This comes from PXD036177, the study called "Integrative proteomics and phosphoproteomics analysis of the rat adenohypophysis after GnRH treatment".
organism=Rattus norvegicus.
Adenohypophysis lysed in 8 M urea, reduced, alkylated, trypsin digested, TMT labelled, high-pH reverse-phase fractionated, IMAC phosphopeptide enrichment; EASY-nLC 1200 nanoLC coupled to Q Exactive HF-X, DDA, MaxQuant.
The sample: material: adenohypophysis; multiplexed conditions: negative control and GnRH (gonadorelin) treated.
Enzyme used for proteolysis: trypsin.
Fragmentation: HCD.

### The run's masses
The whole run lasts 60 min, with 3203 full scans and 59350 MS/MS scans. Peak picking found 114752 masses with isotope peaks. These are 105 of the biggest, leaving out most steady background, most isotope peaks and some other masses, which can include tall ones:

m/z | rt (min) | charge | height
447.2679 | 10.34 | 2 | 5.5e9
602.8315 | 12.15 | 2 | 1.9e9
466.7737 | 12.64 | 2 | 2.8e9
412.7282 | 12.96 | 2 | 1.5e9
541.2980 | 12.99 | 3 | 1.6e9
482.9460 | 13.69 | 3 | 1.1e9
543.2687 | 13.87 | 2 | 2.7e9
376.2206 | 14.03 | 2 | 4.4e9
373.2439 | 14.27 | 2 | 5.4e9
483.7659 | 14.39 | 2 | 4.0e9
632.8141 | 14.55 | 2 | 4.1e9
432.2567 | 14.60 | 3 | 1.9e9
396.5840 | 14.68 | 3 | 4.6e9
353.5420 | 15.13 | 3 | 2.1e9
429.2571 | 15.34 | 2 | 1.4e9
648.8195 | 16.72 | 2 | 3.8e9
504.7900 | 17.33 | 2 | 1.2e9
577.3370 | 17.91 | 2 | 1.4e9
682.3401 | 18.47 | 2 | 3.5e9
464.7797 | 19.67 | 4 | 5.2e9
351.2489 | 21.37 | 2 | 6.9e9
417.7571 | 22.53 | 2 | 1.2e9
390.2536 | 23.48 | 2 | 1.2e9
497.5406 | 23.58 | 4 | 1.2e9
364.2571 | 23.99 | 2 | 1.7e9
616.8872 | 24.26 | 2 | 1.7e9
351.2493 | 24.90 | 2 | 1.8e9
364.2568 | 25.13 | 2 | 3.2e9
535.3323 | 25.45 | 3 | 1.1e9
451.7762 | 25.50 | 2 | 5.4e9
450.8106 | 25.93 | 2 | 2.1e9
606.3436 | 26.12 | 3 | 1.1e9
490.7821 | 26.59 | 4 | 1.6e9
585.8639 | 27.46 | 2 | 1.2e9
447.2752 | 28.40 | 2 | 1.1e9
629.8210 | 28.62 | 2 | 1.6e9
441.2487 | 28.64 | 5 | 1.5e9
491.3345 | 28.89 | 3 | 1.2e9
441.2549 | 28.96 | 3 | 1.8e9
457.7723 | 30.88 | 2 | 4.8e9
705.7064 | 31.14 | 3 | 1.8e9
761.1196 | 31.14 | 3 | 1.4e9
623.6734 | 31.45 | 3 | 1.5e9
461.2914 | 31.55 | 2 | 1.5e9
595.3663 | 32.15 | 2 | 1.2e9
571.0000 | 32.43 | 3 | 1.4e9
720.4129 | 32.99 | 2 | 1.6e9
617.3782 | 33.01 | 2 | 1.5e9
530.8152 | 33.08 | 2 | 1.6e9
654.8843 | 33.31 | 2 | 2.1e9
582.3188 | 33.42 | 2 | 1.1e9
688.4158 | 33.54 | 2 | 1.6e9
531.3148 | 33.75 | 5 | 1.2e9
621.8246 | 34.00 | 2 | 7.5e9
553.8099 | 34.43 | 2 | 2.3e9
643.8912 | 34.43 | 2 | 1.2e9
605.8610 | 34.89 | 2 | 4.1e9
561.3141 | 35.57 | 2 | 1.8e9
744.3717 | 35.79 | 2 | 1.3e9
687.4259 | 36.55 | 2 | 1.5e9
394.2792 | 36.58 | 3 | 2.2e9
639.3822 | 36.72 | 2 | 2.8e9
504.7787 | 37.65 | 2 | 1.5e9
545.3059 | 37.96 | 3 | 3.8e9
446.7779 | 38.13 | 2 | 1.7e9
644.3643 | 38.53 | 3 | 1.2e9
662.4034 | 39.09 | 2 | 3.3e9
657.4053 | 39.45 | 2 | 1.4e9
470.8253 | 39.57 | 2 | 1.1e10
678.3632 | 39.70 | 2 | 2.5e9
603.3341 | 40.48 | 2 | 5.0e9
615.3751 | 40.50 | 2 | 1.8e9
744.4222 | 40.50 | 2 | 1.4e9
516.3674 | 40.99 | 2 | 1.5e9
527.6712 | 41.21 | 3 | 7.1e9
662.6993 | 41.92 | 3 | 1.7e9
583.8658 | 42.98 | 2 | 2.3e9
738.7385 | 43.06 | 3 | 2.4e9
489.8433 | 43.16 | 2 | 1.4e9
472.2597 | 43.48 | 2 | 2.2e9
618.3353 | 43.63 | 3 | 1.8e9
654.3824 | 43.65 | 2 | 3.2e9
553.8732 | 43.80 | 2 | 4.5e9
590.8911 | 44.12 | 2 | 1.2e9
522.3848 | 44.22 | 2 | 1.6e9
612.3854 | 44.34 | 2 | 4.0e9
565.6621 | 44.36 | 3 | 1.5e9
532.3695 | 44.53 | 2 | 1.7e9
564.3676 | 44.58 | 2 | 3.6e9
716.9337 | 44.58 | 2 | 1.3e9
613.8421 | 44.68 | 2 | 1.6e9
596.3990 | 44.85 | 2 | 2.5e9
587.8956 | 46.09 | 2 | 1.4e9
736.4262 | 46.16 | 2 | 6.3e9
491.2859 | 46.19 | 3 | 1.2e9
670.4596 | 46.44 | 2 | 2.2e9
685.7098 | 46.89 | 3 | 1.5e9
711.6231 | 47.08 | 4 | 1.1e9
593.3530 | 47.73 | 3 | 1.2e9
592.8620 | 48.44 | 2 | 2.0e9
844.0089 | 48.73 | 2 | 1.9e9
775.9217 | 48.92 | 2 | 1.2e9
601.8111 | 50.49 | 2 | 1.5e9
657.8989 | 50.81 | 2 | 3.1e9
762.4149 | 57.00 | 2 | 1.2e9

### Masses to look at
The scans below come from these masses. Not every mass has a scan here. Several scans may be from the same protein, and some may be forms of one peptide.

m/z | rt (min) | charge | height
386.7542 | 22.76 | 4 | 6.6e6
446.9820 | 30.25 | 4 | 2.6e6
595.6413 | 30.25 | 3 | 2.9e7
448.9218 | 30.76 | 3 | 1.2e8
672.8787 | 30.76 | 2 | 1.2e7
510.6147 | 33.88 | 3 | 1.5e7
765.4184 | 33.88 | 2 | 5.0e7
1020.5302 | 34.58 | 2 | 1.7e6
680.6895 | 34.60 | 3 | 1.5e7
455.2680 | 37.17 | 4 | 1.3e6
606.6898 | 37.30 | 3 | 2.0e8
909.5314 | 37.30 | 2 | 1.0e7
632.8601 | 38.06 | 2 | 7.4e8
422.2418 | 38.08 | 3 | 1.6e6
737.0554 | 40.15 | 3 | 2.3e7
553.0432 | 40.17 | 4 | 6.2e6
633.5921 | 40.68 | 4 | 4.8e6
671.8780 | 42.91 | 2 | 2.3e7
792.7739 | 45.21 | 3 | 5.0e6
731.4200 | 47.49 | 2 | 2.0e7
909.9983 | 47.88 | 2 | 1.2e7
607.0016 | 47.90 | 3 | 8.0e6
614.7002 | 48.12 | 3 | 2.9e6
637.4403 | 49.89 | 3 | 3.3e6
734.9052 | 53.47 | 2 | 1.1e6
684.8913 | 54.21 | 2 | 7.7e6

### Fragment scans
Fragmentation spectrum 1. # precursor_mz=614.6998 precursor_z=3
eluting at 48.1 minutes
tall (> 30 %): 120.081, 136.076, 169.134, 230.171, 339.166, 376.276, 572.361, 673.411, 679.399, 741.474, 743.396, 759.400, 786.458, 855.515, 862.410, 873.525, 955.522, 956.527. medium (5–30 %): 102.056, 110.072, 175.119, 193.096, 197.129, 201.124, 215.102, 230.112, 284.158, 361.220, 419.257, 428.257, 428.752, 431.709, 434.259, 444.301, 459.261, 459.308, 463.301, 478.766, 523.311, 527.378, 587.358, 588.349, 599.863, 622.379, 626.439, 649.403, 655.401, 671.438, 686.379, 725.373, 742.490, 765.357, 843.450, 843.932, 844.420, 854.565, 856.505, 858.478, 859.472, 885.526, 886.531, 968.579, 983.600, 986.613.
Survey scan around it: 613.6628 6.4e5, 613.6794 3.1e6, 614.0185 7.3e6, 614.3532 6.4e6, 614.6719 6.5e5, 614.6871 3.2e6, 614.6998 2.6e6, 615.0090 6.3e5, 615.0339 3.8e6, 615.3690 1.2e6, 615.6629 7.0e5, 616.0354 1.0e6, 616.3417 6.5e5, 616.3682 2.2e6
Marked peaks: 376.276 -> y1 +K[TMT6plex], 523.311 -> y2 +M[Oxidation], 686.379 -> y3 +Y, 743.396 -> y4 +G, 444.301 -> b2 +[TMT6plex]-TL, 572.361 -> b3 +Q, 673.411 -> b4 +T, 873.525 -> b6 +IS, 986.613 -> b7 +L, 622.379 -> y3-CH4SO, 679.399 -> y4-CH4SO, 655.401 -> b4-H2O, 855.515 -> b6-H2O, 856.505 -> b6-NH3, 136.076 -> Imm-Y, 230.171 -> tag ion
ID: [TMT6plex]-TLQTISLLGYM[Oxidation]K[TMT6plex]
Confidence in the match: 0.99
From: SWI/SNF related, matrix associated, actin dependent regulator of chromatin, subfamily a, member 5 (Smarca5, A0A8I5ZQQ5)
Looks chimeric with: [TMT6plex]-AILVDLEPGTMDSVR, charge 3, m/z 615.67; its peaks: 175.119 -> y1, 361.220 -> y3, 527.378 -> b3, 741.474 -> b5, 765.357 -> y7, 862.410 -> y8, 983.600 -> b7

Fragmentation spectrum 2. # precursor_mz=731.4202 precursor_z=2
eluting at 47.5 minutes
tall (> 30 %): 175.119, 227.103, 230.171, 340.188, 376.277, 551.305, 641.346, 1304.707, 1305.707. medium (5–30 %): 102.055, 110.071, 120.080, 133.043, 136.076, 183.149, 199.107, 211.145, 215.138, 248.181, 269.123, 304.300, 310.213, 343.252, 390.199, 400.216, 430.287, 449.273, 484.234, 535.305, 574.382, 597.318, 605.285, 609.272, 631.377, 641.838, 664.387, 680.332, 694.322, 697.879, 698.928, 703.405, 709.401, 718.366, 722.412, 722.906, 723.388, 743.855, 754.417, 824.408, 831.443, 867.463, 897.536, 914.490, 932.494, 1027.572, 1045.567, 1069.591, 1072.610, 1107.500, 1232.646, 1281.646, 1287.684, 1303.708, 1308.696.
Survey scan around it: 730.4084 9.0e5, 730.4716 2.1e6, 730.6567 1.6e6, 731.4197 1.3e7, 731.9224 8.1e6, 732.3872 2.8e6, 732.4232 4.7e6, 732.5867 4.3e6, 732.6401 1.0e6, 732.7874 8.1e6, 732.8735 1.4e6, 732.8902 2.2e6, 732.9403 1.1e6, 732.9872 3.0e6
Marked peaks: 175.119 -> y1 +R, 631.377 -> y5, 1072.610 -> y9, 390.199 -> b1 +[TMT6plex]-C[Carbamidomethyl], 605.285 -> b3 +NT, 718.366 -> b4 +L, 831.443 -> b5 +I, 932.494 -> b6 +T, 1045.567 -> b7 +L, 1287.684 -> b9 +IE, 400.216 -> y3-NH3, 914.490 -> b6-H2O, 1027.572 -> b7-H2O, 722.412 -> prec-H2O^2, 722.906 -> prec-NH3^2, 102.055 -> Imm-E, 133.043 -> Imm-C(cam)
ID: [TMT6plex]-C[Carbamidomethyl]NTLITLIER
Confidence in the match: 0.99
From: SWI/SNF related, matrix associated, actin dependent regulator of chromatin, subfamily a, member 5 (Smarca5, A0A8I5ZQQ5)

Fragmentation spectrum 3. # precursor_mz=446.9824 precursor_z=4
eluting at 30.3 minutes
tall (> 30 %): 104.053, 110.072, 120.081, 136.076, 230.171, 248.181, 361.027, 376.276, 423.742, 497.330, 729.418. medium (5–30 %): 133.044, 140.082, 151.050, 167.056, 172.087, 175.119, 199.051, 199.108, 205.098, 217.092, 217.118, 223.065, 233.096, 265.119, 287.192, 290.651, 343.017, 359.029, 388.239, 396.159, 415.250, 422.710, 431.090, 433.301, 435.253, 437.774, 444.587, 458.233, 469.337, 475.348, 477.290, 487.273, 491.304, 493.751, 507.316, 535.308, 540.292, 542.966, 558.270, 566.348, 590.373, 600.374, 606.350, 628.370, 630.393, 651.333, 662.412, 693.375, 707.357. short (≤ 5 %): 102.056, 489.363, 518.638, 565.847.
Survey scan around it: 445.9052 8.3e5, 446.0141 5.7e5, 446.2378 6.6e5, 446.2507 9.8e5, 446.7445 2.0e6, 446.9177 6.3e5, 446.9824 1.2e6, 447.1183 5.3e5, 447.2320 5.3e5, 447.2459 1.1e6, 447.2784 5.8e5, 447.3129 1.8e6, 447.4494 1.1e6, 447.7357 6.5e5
Marked peaks: 376.276 -> y1 +K[TMT6plex], 507.316 -> y2 +M, 707.357 -> b5, 422.710 -> b6^2 +H, 458.233 -> b7^2 +A, 493.751 -> b8^2 +A, 558.270 -> b9^2 +E, 102.056 -> Imm-E, 104.053 -> Imm-M, 110.072 -> Imm-H, 136.076 -> Imm-Y, 230.171 -> tag ion
ID: [TMT6plex]-AGDYAHAAEYMK[TMT6plex]
Confidence in the match: 0.98
From: mRNA cap guanine-N(7) methyltransferase (Rnmt, Q5U2U7)

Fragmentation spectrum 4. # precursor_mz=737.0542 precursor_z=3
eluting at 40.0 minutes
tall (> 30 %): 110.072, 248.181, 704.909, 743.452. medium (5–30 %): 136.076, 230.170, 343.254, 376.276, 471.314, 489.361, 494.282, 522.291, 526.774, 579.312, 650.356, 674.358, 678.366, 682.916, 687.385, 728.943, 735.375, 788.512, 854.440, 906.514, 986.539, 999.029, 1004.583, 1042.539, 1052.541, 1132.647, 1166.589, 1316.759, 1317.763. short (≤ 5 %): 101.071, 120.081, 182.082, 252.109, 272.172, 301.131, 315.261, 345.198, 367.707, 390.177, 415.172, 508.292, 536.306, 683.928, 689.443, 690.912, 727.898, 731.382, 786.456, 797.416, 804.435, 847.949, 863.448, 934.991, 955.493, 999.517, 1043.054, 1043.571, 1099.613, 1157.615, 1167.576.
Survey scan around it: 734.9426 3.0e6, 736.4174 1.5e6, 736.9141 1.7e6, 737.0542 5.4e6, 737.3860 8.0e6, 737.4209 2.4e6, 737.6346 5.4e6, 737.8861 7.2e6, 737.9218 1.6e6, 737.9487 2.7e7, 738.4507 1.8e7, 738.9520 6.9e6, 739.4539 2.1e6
Marked peaks: 376.276 -> y1 +K[TMT6plex], 536.306 -> y2 +C[Carbamidomethyl], 650.356 -> y3 +N, 797.416 -> y4 +F, 854.440 -> y5 +G, 955.493 -> y6 +T, 1052.541 -> y7 +P, 526.774 -> y7^2, 1166.589 -> y8 +N, 343.254 -> b1 +[TMT6plex]-L, 743.452 -> b5, 906.514 -> b6 +Y, 1043.571 -> b7 +H, 522.291 -> b7^2, 1157.615 -> b8 +N, 579.312 -> b8^2, 678.366 -> b10^2 +PT, 315.261 -> a1, 731.382 -> prec-NH3^3, 252.109 -> int. HN, 301.131 -> int. YH, 415.172 -> int. YHN, 110.072 -> Imm-H, 120.081 -> Imm-F, 136.076 -> Imm-Y, 230.170 -> tag ion
ID: [TMT6plex]-LTALDYHNPTGFNC[Carbamidomethyl]K[TMT6plex]
Confidence in the match: 0.99
From: RNA transcription, translation and transport factor protein (Rtraf, Q6QI16)
Looks chimeric with: [TMT6plex]-LQSEVAELK[TMT6plex], charge 2, m/z 737.95; its peaks: 471.314 -> b2, 489.361 -> y2, 687.385 -> b4, 689.443 -> y4, 786.456 -> b5, 788.512 -> y5, 986.539 -> b7, 1004.583 -> y7, 1099.613 -> b8, 1132.647 -> y8

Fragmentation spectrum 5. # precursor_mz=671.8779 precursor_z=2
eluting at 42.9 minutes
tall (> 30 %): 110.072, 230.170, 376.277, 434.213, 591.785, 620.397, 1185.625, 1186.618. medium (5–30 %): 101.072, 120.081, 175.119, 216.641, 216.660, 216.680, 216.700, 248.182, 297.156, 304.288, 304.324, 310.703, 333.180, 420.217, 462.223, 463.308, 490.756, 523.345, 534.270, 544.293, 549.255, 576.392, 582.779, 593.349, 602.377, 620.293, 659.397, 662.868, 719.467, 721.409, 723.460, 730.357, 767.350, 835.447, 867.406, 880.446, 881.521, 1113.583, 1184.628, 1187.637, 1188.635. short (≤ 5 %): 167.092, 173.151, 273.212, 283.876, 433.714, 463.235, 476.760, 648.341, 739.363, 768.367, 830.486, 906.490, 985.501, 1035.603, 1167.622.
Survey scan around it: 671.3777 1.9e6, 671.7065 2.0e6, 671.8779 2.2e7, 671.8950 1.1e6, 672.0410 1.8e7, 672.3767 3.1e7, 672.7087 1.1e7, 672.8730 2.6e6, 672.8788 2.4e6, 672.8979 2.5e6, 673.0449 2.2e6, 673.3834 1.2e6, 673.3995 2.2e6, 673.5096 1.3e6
Marked peaks: 376.277 -> y1 +K[TMT6plex], 463.308 -> y2 +S, 576.392 -> y3 +L, 723.460 -> y4 +F, 620.293 -> b3 +[TMT6plex]-C[Carbamidomethyl]ET, 880.446 -> b5 +FL, 662.868 -> prec-H2O^2, 120.081 -> Imm-F, 230.170 -> tag ion
ID: [TMT6plex]-C[Carbamidomethyl]ETFLSK[TMT6plex]
Confidence in the match: 0.50
From: RCG30030, isoform CRA_c (rCG_30030, A6IM00), if the peptide is right
Looks chimeric with: [TMT6plex]-AQDEGHLSDIVPFK[TMT6plex], charge 3, m/z 672.04; its peaks: 523.345 -> y2, 544.293 -> b3, 620.397 -> y3, 719.467 -> y4, 730.357 -> b5

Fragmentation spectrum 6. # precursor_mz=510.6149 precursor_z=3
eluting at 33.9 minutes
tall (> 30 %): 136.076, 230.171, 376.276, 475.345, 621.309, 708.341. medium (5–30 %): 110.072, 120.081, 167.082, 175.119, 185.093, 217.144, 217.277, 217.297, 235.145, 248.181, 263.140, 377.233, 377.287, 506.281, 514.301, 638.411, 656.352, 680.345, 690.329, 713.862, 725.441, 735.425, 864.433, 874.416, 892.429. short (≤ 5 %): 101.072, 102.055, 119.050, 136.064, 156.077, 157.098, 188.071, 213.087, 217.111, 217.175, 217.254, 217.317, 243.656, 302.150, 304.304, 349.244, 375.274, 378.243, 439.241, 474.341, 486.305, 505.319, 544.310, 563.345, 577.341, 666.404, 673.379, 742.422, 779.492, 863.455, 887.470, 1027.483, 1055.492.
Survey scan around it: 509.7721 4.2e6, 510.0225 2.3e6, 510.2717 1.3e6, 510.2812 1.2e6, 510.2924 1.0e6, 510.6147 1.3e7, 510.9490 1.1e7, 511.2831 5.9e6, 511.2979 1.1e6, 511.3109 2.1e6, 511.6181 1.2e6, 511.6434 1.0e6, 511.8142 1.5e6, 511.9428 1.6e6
Marked peaks: 376.276 -> y1 +K[TMT6plex], 475.345 -> y2 +V, 638.411 -> y3 +Y, 725.441 -> y4 +S, 506.281 -> b2 +[TMT6plex]-FE, 621.309 -> b3 +D, 708.341 -> b4 +S, 892.429 -> b6 +PS, 1055.492 -> b7 +Y, 690.329 -> b4-H2O, 874.416 -> b6-H2O, 349.244 -> a1, 680.345 -> a4, 864.433 -> a6, 157.098 -> int. SP-CO, 167.082 -> int. SP-H2O, 185.093 -> int. SP, 235.145 -> int. YV-CO, 263.140 -> int. YV, 102.055 -> Imm-E, 120.081 -> Imm-F, 136.076 -> Imm-Y, 230.171 -> tag ion
ID: [TMT6plex]-FEDSPSYVK[TMT6plex]
Confidence in the match: 0.99
From: SWI/SNF related, matrix associated, actin dependent regulator of chromatin, subfamily a, member 5 (Smarca5, A0A8I5ZQQ5)

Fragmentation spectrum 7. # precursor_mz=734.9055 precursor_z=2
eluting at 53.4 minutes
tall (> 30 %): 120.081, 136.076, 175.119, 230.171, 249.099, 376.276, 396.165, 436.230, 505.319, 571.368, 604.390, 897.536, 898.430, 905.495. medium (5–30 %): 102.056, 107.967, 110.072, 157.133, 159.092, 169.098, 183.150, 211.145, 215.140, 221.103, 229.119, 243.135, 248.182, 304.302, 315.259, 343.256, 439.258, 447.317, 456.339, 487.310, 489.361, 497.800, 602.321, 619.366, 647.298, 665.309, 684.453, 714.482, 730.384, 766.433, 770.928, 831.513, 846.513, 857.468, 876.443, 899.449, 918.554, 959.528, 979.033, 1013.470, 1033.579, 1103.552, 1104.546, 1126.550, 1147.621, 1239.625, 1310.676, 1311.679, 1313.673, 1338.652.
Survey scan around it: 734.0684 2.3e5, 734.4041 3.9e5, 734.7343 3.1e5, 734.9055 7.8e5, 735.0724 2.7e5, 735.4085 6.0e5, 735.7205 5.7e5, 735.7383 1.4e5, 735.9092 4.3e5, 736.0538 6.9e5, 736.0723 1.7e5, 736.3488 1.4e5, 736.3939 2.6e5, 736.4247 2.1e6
Marked peaks: 175.119 -> y1 +R, 436.230 -> y3 +NF, 898.430 -> y7, 1013.470 -> y8 +D, 1126.550 -> y9 +L, 343.256 -> b1 +[TMT6plex]-L, 456.339 -> b2 +L, 571.368 -> b3 +D, 684.453 -> b4 +L, 831.513 -> b5 +F, 918.554 -> b6 +S, 1033.579 -> b7 +D, 1147.621 -> b8 +N, 315.259 -> a1, 120.081 -> Imm-F, 230.171 -> tag ion
ID: [TMT6plex]-LLDLFSDNFR
Confidence in the match: 0.99
From: unspecific monooxygenase (Cyp2t1, E9PSZ7)

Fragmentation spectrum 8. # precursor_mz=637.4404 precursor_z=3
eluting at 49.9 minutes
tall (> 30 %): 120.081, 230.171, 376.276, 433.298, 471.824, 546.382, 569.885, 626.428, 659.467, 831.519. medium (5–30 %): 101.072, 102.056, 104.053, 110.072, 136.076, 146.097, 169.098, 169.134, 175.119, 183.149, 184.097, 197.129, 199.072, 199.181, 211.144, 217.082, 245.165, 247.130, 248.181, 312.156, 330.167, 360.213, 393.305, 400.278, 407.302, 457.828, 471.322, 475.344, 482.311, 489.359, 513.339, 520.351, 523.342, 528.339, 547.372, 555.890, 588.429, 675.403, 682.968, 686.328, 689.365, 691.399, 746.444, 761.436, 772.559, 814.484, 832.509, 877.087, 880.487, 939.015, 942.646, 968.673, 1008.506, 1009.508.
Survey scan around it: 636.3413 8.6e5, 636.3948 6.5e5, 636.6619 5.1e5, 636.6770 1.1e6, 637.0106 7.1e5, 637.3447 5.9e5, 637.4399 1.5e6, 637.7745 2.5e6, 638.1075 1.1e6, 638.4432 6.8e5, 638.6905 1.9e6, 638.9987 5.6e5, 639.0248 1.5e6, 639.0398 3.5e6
Marked peaks: 376.276 -> y1 +K[TMT6plex], 433.298 -> y2 +G, 546.382 -> y3 +L, 659.467 -> y4 +L, 772.559 -> y5 +L, 968.673 -> y7 +PV, 407.302 -> b3^2 +[TMT6plex]-K[TMT6plex]LL, 942.646 -> b4 +E, 471.824 -> b4^2, 520.351 -> b5^2 +P, 569.885 -> b6^2 +V, 626.428 -> b7^2 +L, 682.968 -> b8^2 +L, 169.134 -> int. PV-CO, 197.129 -> int. PV, 102.056 -> Imm-E, 230.171 -> tag ion
ID: [TMT6plex]-K[TMT6plex]LLEPVLLLGK[TMT6plex]
Confidence in the match: 0.99
From: Small ribosomal subunit protein uS9 (Rps16, P62250)

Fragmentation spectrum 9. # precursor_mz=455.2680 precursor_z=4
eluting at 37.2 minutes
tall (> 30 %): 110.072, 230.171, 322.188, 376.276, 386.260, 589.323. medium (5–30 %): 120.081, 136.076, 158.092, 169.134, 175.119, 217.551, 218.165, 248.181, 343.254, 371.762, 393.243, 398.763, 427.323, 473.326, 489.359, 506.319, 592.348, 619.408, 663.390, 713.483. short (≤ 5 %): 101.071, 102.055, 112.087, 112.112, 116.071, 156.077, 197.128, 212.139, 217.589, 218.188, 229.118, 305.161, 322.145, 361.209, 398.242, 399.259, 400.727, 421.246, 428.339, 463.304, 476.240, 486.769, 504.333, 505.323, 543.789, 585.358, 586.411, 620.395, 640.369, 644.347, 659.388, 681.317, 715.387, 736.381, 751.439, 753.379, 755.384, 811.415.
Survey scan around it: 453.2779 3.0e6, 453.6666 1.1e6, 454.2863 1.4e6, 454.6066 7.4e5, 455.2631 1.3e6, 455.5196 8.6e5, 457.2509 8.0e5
Marked peaks: 376.276 -> y1 +K[TMT6plex], 463.304 -> y2 +S, 592.348 -> y3 +E, 663.390 -> y4 +A, 400.727 -> y5^2 +H, 486.769 -> y7^2 +AT, 543.789 -> y8^2 +N, 506.319 -> b2 +[TMT6plex]-YL, 619.408 -> b3 +I, 102.055 -> Imm-E, 110.072 -> Imm-H, 136.076 -> Imm-Y, 230.171 -> tag ion
ID: [TMT6plex]-YLILNATHAESK[TMT6plex]
Confidence in the match: 0.98
From: 14-3-3 protein beta/alpha (Ywhab, P35213)

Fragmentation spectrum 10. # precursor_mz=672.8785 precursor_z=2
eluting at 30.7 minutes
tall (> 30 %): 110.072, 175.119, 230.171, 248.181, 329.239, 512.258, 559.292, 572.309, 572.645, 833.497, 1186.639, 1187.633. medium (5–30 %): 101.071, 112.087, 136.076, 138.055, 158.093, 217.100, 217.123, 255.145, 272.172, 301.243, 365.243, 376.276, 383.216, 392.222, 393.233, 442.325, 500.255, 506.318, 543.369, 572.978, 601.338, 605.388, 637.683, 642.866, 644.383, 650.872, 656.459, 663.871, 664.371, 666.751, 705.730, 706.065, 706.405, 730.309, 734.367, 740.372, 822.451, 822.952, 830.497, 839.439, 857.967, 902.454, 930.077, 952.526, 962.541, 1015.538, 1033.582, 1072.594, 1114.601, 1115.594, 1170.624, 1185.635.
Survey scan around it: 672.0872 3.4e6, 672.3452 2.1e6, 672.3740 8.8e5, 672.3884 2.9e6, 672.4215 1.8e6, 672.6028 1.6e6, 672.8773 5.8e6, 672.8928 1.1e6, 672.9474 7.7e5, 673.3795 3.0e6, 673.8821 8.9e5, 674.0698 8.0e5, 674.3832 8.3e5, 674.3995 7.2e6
Marked peaks: 175.119 -> y1 +R, 383.216 -> y3 +AH, 512.258 -> y4 +E, 740.372 -> y6 +ID, 839.439 -> y7 +V, 952.526 -> y8 +L, 393.233 -> b1 +[TMT6plex]-Y, 506.318 -> b2 +L, 605.388 -> b3 +V, 833.497 -> b5 +ID, 962.541 -> b6 +E, 1033.582 -> b7 +A, 158.093 -> y1-NH3, 365.243 -> a1, 663.871 -> prec-H2O^2, 664.371 -> prec-NH3^2, 110.072 -> Imm-H, 112.087 -> Imm-R-NH3, 136.076 -> Imm-Y, 230.171 -> tag ion
ID: [TMT6plex]-YLVIDEAHR
Confidence in the match: 0.99
From: SWI/SNF related, matrix associated, actin dependent regulator of chromatin, subfamily a, member 5 (Smarca5, A0A8I5ZQQ5)

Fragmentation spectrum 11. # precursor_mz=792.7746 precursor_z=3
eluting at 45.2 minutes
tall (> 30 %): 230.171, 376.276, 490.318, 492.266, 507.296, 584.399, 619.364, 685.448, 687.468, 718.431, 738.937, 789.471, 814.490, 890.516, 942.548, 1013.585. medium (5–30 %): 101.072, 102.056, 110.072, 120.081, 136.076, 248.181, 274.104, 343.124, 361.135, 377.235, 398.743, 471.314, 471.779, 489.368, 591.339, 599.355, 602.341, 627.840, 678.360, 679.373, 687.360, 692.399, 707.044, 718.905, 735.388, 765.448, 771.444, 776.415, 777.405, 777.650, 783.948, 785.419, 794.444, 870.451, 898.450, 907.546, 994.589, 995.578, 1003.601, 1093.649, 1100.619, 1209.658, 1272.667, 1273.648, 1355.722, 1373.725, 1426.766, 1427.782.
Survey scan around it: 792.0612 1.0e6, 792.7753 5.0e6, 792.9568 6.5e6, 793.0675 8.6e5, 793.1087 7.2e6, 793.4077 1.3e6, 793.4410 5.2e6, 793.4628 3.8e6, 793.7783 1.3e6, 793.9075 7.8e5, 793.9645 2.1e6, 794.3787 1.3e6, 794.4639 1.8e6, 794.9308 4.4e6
Marked peaks: 376.276 -> y1 +K[TMT6plex], 490.318 -> y2 +N, 619.364 -> y3 +E, 718.431 -> y4 +V, 789.471 -> y5 +A, 890.516 -> y6 +T, 1003.601 -> y7 +L, 471.314 -> b3 +[TMT6plex]-AGL, 584.399 -> b4 +L, 685.448 -> b5 +T, 814.490 -> b6 +E, 942.548 -> b7 +Q, 1013.585 -> b8 +A, 1100.619 -> b9 +S, 1272.667 -> b11 +GD, 1373.725 -> b12 +T, 602.341 -> y3-NH3, 995.578 -> b8-H2O, 274.104 -> int. GDT, 361.135 -> int. SGDT, 101.072 -> Imm-Q, 102.056 -> Imm-E, 230.171 -> tag ion
ID: [TMT6plex]-AGLLTEQASGDTLTAVENK[TMT6plex]
Confidence in the match: 0.99
From: Vacuolar protein sorting-associated protein 33B (Vps33b, Q63616)
Looks chimeric with: [TMT6plex]-FDVSGYPTIK[TMT6plex], charge 2, m/z 792.96; its peaks: 492.266 -> b2, 591.339 -> b3, 735.388 -> b5, 898.450 -> b6, 907.546 -> y6, 1093.649 -> y8

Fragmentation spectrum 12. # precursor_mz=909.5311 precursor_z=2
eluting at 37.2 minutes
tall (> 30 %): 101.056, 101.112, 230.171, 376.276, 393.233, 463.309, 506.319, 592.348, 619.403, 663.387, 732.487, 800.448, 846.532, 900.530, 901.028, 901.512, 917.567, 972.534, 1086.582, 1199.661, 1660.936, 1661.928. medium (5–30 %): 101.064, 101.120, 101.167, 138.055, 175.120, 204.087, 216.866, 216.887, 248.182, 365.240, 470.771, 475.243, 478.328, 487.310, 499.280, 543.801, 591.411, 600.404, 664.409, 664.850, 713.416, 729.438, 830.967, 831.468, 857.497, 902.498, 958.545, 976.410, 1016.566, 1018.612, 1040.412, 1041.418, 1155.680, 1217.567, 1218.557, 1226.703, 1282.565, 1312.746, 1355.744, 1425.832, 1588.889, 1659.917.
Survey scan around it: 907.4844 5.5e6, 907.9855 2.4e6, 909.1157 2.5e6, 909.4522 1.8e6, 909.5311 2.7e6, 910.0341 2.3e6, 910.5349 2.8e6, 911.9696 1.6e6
Same neutral mass as scan 9, at another charge and at about the same time. Recurring here: scan 9's b2, b3, y1, y2, y3 and y4.
Marked peaks: 376.276 -> y1 +K[TMT6plex], 463.309 -> y2 +S, 592.348 -> y3 +E, 663.387 -> y4 +A, 800.448 -> y5 +H, 972.534 -> y7 +AT, 1086.582 -> y8 +N, 1199.661 -> y9 +L, 1312.746 -> y10 +I, 1425.832 -> y11 +L, 713.416 -> y11^2, 393.233 -> b1 +[TMT6plex]-Y, 506.319 -> b2 +L, 619.403 -> b3 +I, 732.487 -> b4 +L, 846.532 -> b5 +N, 917.567 -> b6 +A, 1018.612 -> b7 +T, 1155.680 -> b8 +H, 1226.703 -> b9 +A, 1355.744 -> b10 +E, 365.240 -> a1, 478.328 -> a2, 591.411 -> a3, 900.530 -> prec-H2O^2, 901.028 -> prec-NH3^2, 230.171 -> tag ion
ID: [TMT6plex]-YLILNATHAESK[TMT6plex]
Confidence in the match: 0.99
From: 14-3-3 protein beta/alpha (Ywhab, P35213)

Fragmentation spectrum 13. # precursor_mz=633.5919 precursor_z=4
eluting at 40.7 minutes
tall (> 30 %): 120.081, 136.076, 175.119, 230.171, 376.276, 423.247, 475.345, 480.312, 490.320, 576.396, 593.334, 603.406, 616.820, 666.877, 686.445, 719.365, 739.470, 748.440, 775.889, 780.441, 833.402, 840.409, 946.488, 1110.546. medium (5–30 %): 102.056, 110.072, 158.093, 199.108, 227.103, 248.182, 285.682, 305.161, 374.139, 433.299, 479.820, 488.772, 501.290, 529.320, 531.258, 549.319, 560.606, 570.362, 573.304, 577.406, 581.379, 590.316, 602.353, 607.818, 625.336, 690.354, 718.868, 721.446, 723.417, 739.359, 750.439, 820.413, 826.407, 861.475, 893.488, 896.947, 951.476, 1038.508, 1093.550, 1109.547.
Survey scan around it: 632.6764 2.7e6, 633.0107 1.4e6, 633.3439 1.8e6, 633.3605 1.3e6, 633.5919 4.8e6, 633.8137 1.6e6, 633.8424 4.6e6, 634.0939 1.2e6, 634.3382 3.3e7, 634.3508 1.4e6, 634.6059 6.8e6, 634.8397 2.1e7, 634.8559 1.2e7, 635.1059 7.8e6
Marked peaks: 376.276 -> y1 +K[TMT6plex], 475.345 -> y2 +V, 576.396 -> y3 +T, 573.304 -> b8^2, 616.820 -> b9^2 +S, 690.354 -> b10^2 +F, 718.868 -> b11^2 +G, 775.889 -> b12^2 +N, 840.409 -> b13^2 +E, 896.947 -> b14^2 +I, 721.446 -> y4-H2O, 607.818 -> b9-H2O^2, 102.056 -> Imm-E, 120.081 -> Imm-F, 136.076 -> Imm-Y, 230.171 -> tag ion
ID: [TMT6plex]-RLEASETESFGNEIYTVK[TMT6plex]
Confidence in the match: 0.99
From: mRNA cap guanine-N(7) methyltransferase (Rnmt, Q5U2U7)
Looks chimeric with: [TMT6plex]-SC[Carbamidomethyl]IENIFR, charge 2, m/z 634.34; its peaks: 175.119 -> y1, 549.319 -> y4, 590.316 -> b3, 719.365 -> b4, 833.402 -> b5, 946.488 -> b6, 951.476 -> y7, 1093.550 -> b7

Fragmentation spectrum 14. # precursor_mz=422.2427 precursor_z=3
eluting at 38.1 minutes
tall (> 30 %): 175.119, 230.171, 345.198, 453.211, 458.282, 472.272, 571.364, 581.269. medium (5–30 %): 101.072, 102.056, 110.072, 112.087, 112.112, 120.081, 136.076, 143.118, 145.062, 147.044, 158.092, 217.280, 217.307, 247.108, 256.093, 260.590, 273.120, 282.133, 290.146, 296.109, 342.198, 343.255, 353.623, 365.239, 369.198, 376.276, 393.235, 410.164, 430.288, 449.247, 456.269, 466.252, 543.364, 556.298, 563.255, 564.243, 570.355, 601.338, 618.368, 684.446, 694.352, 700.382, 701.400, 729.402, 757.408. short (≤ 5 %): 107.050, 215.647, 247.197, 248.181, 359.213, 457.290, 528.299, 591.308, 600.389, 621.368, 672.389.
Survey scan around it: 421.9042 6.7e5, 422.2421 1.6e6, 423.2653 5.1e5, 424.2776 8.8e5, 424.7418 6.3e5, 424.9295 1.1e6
Marked peaks: 175.119 -> y1 +R, 290.146 -> y2 +D, 453.211 -> y3 +Y, 581.269 -> y4 +Q, 694.352 -> y5 +I, 345.198 -> b1 +[TMT6plex]-D, 458.282 -> b2 +I, 571.364 -> b3 +L, 684.446 -> b4 +I, 158.092 -> y1-NH3, 273.120 -> y2-NH3, 563.255 -> y4-H2O, 564.243 -> y4-NH3, 282.133 -> y4-H2O^2, 430.288 -> a2, 101.072 -> Imm-Q, 112.087 -> Imm-R-NH3, 136.076 -> Imm-Y, 230.171 -> tag ion
ID: [TMT6plex]-DILIQYDR
Confidence in the match: 0.99
From: Small ribosomal subunit protein uS9 (Rps16, P62250)

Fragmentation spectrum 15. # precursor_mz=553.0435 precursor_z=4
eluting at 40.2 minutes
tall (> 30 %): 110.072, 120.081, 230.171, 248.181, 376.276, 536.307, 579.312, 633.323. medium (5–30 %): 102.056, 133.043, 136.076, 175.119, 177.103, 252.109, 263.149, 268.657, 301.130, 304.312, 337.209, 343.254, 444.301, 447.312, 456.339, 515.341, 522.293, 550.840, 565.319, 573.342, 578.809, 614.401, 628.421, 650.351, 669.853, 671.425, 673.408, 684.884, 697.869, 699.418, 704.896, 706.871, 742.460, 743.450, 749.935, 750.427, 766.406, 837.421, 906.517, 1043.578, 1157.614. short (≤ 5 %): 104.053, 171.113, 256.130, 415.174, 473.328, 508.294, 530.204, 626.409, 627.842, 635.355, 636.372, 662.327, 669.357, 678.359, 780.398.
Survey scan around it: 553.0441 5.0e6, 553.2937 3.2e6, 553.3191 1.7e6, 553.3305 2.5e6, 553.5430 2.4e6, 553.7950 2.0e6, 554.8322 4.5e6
The same neutral mass as scan 4, in a different charge state and at about the same time. The peaks in common include that scan's b7, b7^2, b8, b8^2, b10^2, y1, y2 and y3.
Marked peaks: 376.276 -> y1 +K[TMT6plex], 536.307 -> y2 +C[Carbamidomethyl], 268.657 -> y2^2, 650.351 -> y3 +N, 343.254 -> b1 +[TMT6plex]-L, 444.301 -> b2 +T, 515.341 -> b3 +A, 628.421 -> b4 +L, 743.450 -> b5 +D, 906.517 -> b6 +Y, 1043.578 -> b7 +H, 522.293 -> b7^2, 1157.614 -> b8 +N, 579.312 -> b8^2, 627.842 -> b9^2 +P, 678.359 -> b10^2 +T, 706.871 -> b11^2 +G, 780.398 -> b12^2 +F, 837.421 -> b13^2 +N, 633.323 -> y3-NH3, 669.357 -> b10-H2O^2, 669.853 -> b10-NH3^2, 697.869 -> b11-H2O^2, 252.109 -> int. HN, 256.130 -> int. PTG, 301.130 -> int. YH, 415.174 -> int. YHN, 110.072 -> Imm-H, 120.081 -> Imm-F, 133.043 -> Imm-C(cam), 136.076 -> Imm-Y, 230.171 -> tag ion
ID: [TMT6plex]-LTALDYHNPTGFNC[Carbamidomethyl]K[TMT6plex]
Confidence in the match: 0.99
From: RNA transcription, translation and transport factor protein (Rtraf, Q6QI16)

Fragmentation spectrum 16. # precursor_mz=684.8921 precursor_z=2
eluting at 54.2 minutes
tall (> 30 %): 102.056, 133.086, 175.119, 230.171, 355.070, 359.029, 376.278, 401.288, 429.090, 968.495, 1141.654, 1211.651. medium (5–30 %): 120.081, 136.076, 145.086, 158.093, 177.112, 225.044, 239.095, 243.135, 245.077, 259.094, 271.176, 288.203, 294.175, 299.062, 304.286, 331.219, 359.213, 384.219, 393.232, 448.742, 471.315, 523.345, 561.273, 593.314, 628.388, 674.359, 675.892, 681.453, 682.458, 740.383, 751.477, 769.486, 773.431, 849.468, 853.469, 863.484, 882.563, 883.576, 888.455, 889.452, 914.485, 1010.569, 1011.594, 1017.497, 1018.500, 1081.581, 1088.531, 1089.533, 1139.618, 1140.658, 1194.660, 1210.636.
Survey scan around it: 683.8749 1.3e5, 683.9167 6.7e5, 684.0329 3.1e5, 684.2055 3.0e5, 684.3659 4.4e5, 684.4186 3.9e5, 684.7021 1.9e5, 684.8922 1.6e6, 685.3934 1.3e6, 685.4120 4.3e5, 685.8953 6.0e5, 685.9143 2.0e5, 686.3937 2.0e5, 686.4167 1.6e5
Marked peaks: 175.119 -> y1 +R, 288.203 -> y2 +L, 401.288 -> y3 +I, 1010.569 -> y8, 359.213 -> b1 +[TMT6plex]-E, 593.314 -> b3 +FS, 740.383 -> b4 +F, 853.469 -> b5 +L, 968.495 -> b6 +D, 1081.581 -> b7 +I, 1194.660 -> b8 +L, 158.093 -> y1-NH3, 271.176 -> y2-NH3, 331.219 -> a1, 675.892 -> prec-H2O^2, 102.056 -> Imm-E, 120.081 -> Imm-F, 230.171 -> tag ion
ID: [TMT6plex]-EFSFLDILR
Confidence in the match: 0.99
From: TBC1 domain family, member 15 (Tbc1d15, F7EZ89)
Looks chimeric with: [TMT6plex]-DTDIVDEAIYYFK[TMT6plex], charge 3, m/z 684.03; its peaks: 376.278 -> y1, 523.345 -> y2, 561.273 -> b3, 674.359 -> b4, 773.431 -> b5, 849.468 -> y4, 888.455 -> b6, 1017.497 -> b7, 1088.531 -> b8

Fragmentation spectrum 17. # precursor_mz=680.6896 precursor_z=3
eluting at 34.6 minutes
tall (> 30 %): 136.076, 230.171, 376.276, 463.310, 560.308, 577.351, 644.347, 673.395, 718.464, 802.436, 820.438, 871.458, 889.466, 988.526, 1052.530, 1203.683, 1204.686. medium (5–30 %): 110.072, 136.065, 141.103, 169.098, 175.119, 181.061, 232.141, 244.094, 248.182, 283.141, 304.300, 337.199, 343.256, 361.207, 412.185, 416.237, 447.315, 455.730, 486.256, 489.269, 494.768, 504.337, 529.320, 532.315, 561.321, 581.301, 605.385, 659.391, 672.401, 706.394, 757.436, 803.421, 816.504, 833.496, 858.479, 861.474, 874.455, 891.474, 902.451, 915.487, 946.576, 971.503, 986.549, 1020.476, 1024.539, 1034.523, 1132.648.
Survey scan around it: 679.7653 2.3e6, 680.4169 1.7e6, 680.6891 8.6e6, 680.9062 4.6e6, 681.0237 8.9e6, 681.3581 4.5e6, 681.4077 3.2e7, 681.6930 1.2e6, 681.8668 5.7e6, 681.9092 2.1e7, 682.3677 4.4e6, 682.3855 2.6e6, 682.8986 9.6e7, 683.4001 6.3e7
Marked peaks: 376.276 -> y1 +K[TMT6plex], 463.310 -> y2 +S, 577.351 -> y3 +N, 706.394 -> y4 +E, 820.438 -> y5 +N, 891.474 -> y6 +A, 988.526 -> y7 +P, 494.768 -> y7^2, 361.207 -> b1 +[TMT6plex]-M, 489.269 -> b2 +Q, 560.308 -> b3 +A, 673.395 -> b4 +L, 802.436 -> b5 +E, 889.466 -> b6 +S, 1052.530 -> b7 +Y, 874.455 -> y6-NH3, 971.503 -> y7-NH3, 486.256 -> y7-NH3^2, 871.458 -> b6-H2O, 1034.523 -> b7-H2O, 532.315 -> a3, 861.474 -> a6, 1024.539 -> a7, 141.103 -> int. PA-CO, 169.098 -> int. PA, 244.094 -> int. NE, 283.141 -> int. PAN, 412.185 -> int. PANE, 136.076 -> Imm-Y, 230.171 -> tag ion
ID: [TMT6plex]-MQALESYPANENSK[TMT6plex]
Confidence in the match: 0.99
From: mRNA cap guanine-N(7) methyltransferase (Rnmt, Q5U2U7)
Looks chimeric with: [TMT6plex]-GELDLTGAK[TMT6plex], charge 2, m/z 681.41; its peaks: 416.237 -> b2, 447.315 -> y2, 504.337 -> y3, 529.320 -> b3, 605.385 -> y4, 644.347 -> b4, 718.464 -> y5, 833.496 -> y6, 858.479 -> b6, 946.576 -> y7

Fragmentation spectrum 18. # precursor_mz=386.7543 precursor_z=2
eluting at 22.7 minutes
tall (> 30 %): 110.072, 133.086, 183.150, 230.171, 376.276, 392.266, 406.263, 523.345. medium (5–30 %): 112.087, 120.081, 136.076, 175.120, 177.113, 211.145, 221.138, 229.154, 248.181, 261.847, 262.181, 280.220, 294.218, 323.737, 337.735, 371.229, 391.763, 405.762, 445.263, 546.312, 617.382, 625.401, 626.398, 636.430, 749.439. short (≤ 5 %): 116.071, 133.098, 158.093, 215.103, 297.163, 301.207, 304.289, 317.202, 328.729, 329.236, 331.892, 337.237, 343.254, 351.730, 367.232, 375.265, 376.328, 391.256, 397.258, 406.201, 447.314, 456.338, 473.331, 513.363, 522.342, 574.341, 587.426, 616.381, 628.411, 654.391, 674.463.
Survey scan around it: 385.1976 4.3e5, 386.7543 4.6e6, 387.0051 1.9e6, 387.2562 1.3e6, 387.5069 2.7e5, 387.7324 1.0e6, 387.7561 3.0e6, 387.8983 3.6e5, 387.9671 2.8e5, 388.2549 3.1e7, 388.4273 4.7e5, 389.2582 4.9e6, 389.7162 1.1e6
Marked peaks: -
ID: none found

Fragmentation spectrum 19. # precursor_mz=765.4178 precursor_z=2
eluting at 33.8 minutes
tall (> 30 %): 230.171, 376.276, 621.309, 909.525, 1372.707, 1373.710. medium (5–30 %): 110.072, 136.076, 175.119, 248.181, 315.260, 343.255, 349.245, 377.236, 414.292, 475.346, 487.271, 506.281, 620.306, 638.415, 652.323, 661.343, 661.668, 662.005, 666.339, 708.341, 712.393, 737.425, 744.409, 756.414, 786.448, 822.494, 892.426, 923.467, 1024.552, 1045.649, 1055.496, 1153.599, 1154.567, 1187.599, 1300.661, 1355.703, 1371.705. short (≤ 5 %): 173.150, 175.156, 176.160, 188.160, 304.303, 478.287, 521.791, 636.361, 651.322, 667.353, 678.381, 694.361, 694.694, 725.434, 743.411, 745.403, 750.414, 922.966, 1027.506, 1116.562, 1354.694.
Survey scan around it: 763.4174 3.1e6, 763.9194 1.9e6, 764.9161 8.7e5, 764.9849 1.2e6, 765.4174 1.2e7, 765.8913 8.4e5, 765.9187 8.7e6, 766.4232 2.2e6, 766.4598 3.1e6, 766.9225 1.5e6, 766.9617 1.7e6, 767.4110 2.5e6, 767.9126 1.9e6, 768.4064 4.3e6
The same neutral mass as scan 6, at another charge and at about the same time. Shared peaks include scan 6's b3, b4, b6, b7, y1, y2, y3 and y4.
Marked peaks: 376.276 -> y1 +K[TMT6plex], 475.346 -> y2 +V, 638.415 -> y3 +Y, 725.434 -> y4 +S, 822.494 -> y5 +P, 909.525 -> y6 +S, 1024.552 -> y7 +D, 1153.599 -> y8 +E, 377.236 -> b1 +[TMT6plex]-F, 506.281 -> b2 +E, 621.309 -> b3 +D, 708.341 -> b4 +S, 892.426 -> b6 +PS, 1055.496 -> b7 +Y, 1154.567 -> b8 +V, 349.245 -> a1, 478.287 -> a2, 756.414 -> prec-H2O^2, 136.076 -> Imm-Y, 230.171 -> tag ion
ID: [TMT6plex]-FEDSPSYVK[TMT6plex]
Confidence in the match: 0.99
From: SWI/SNF related, matrix associated, actin dependent regulator of chromatin, subfamily a, member 5 (Smarca5, A0A8I5ZQQ5)

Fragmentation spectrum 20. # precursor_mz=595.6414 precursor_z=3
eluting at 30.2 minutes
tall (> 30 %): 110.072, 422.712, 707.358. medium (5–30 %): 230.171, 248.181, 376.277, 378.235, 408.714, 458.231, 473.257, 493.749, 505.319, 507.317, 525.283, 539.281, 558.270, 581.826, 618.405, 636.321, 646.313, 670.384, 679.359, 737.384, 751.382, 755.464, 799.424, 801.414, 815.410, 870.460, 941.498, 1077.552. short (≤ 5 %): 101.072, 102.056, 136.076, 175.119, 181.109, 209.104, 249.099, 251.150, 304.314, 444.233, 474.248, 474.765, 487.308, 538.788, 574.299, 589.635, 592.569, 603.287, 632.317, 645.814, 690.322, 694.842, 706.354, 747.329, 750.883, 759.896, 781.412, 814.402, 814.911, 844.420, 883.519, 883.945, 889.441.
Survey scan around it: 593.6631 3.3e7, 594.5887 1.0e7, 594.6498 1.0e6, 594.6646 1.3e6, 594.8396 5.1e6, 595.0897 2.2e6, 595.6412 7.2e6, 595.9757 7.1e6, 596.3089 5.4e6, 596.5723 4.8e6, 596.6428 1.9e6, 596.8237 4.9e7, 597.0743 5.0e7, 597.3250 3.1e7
Same neutral mass as scan 3, at another charge and at about the same time. Shared peaks include scan 3's b5, b6^2, b7^2, b8^2, b9^2, y1 and y2.
Marked peaks: 376.277 -> y1 +K[TMT6plex], 507.317 -> y2 +M, 670.384 -> y3 +Y, 799.424 -> y4 +E, 870.460 -> y5 +A, 941.498 -> y6 +A, 473.257 -> b3 +[TMT6plex]-AGD, 636.321 -> b4 +Y, 707.358 -> b5 +A, 844.420 -> b6 +H, 422.712 -> b6^2, 458.231 -> b7^2 +A, 493.749 -> b8^2 +A, 558.270 -> b9^2 +E, 781.412 -> y4-H2O, 679.359 -> a5, 589.635 -> prec-H2O^3, 181.109 -> int. AH-CO, 209.104 -> int. AH, 102.056 -> Imm-E, 110.072 -> Imm-H, 136.076 -> Imm-Y, 230.171 -> tag ion
ID: [TMT6plex]-AGDYAHAAEYMK[TMT6plex]
Confidence in the match: 0.99
From: mRNA cap guanine-N(7) methyltransferase (Rnmt, Q5U2U7)

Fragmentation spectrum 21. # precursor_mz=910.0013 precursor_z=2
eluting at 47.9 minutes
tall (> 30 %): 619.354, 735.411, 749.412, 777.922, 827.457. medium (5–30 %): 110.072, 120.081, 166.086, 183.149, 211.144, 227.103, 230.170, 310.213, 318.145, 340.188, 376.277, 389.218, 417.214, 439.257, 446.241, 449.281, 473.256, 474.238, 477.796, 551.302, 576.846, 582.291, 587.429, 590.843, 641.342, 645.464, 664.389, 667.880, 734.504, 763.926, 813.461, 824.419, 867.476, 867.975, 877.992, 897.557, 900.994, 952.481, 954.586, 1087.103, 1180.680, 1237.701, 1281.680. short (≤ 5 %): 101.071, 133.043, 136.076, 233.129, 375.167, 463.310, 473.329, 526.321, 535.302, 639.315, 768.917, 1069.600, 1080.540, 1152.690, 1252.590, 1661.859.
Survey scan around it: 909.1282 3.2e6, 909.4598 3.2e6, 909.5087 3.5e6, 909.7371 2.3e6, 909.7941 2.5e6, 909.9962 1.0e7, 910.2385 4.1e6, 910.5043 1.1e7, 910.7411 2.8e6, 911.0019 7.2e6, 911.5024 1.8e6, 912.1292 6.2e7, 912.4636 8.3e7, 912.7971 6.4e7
Marked peaks: 166.086 -> y1 +F, 582.291 -> y5, 639.315 -> y6 +G, 587.429 -> b1 +[TMT6plex]-K[TMT6plex], 734.504 -> b2 +F, 897.557 -> b3 +Y, 954.586 -> b4 +G, 1180.680 -> b6 +PE, 590.843 -> b6^2, 1237.701 -> b7 +G, 619.354 -> b7^2, 667.880 -> b8^2 +P, 749.412 -> b9^2 +Y, 777.922 -> b10^2 +G, 827.457 -> b11^2 +V, 768.917 -> b10-H2O^2, 1152.690 -> a6, 900.994 -> prec-H2O^2, 227.103 -> int. PE, 318.145 -> int. YGP, 375.167 -> int. GPYG, 417.214 -> int. PYGV, 120.081 -> Imm-F, 136.076 -> Imm-Y, 230.170 -> tag ion
ID: [TMT6plex]-K[TMT6plex]FYGPEGPYGVF
Confidence in the match: 0.99
From: Membrane-associated progesterone receptor component 1 (Pgrmc1, P70580)

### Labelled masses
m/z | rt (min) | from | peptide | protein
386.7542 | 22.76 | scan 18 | unknown | -
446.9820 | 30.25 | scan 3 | [TMT6plex]-AGDYAHAAEYMK[TMT6plex] | Rnmt
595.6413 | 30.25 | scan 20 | [TMT6plex]-AGDYAHAAEYMK[TMT6plex] | Rnmt
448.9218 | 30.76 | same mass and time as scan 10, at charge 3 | [TMT6plex]-YLVIDEAHR | Smarca5
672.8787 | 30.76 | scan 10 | [TMT6plex]-YLVIDEAHR | Smarca5
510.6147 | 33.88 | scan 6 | [TMT6plex]-FEDSPSYVK[TMT6plex] | Smarca5
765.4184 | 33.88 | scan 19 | [TMT6plex]-FEDSPSYVK[TMT6plex] | Smarca5
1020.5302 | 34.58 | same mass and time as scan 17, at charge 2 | [TMT6plex]-MQALESYPANENSK[TMT6plex] | Rnmt
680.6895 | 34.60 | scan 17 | [TMT6plex]-MQALESYPANENSK[TMT6plex] | Rnmt
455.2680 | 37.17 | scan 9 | [TMT6plex]-YLILNATHAESK[TMT6plex] | Ywhab
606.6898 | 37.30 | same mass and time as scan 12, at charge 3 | [TMT6plex]-YLILNATHAESK[TMT6plex] | Ywhab
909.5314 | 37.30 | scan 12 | [TMT6plex]-YLILNATHAESK[TMT6plex] | Ywhab
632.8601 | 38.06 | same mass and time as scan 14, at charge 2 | [TMT6plex]-DILIQYDR | Rps16
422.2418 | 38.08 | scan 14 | [TMT6plex]-DILIQYDR | Rps16
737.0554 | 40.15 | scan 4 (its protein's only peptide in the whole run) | [TMT6plex]-LTALDYHNPTGFNC[Carbamidomethyl]K[TMT6plex] | Rtraf (rests on one peptide)
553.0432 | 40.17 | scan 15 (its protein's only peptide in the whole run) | [TMT6plex]-LTALDYHNPTGFNC[Carbamidomethyl]K[TMT6plex] | Rtraf (rests on one peptide)
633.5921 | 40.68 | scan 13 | [TMT6plex]-RLEASETESFGNEIYTVK[TMT6plex] | Rnmt
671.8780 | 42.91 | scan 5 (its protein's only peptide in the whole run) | [TMT6plex]-C[Carbamidomethyl]ETFLSK[TMT6plex] (uncertain) | RCG30030, isoform CRA_c (A6IM00), if the peptide is right (rests on one peptide)
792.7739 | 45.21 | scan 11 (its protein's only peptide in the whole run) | [TMT6plex]-AGLLTEQASGDTLTAVENK[TMT6plex] | Vps33b (rests on one peptide)
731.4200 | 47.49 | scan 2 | [TMT6plex]-C[Carbamidomethyl]NTLITLIER | Smarca5
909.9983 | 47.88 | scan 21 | [TMT6plex]-K[TMT6plex]FYGPEGPYGVF | Pgrmc1
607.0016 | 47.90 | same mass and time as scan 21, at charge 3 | [TMT6plex]-K[TMT6plex]FYGPEGPYGVF | Pgrmc1
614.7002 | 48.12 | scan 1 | [TMT6plex]-TLQTISLLGYM[Oxidation]K[TMT6plex] | Smarca5
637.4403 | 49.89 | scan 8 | [TMT6plex]-K[TMT6plex]LLEPVLLLGK[TMT6plex] | Rps16
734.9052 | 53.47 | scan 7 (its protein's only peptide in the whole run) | [TMT6plex]-LLDLFSDNFR | Cyp2t1 (rests on one peptide)
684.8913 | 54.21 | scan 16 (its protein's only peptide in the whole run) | [TMT6plex]-EFSFLDILR | Tbc1d15 (rests on one peptide)

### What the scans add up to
- Scans 1, 2, 6, 10 and 19: 4 peptides of SWI/SNF related, matrix associated, actin dependent regulator of chromatin, subfamily a, member 5 (Smarca5, A0A8I5ZQQ5). These scans cover residues 167-175, 211-222, 303-311 and 1000-1009 of its 1051 residues.
- Scans 3, 13, 17 and 20: 3 peptides of mRNA cap guanine-N(7) methyltransferase (Rnmt, Q5U2U7). These scans cover residues 312-329, 400-413 and 419-430 of its 461 residues.
- Scans 8 and 14: 2 peptides of Small ribosomal subunit protein uS9 (Rps16, P62250). These scans cover residues 50-60 and 110-117 of its 146 residues.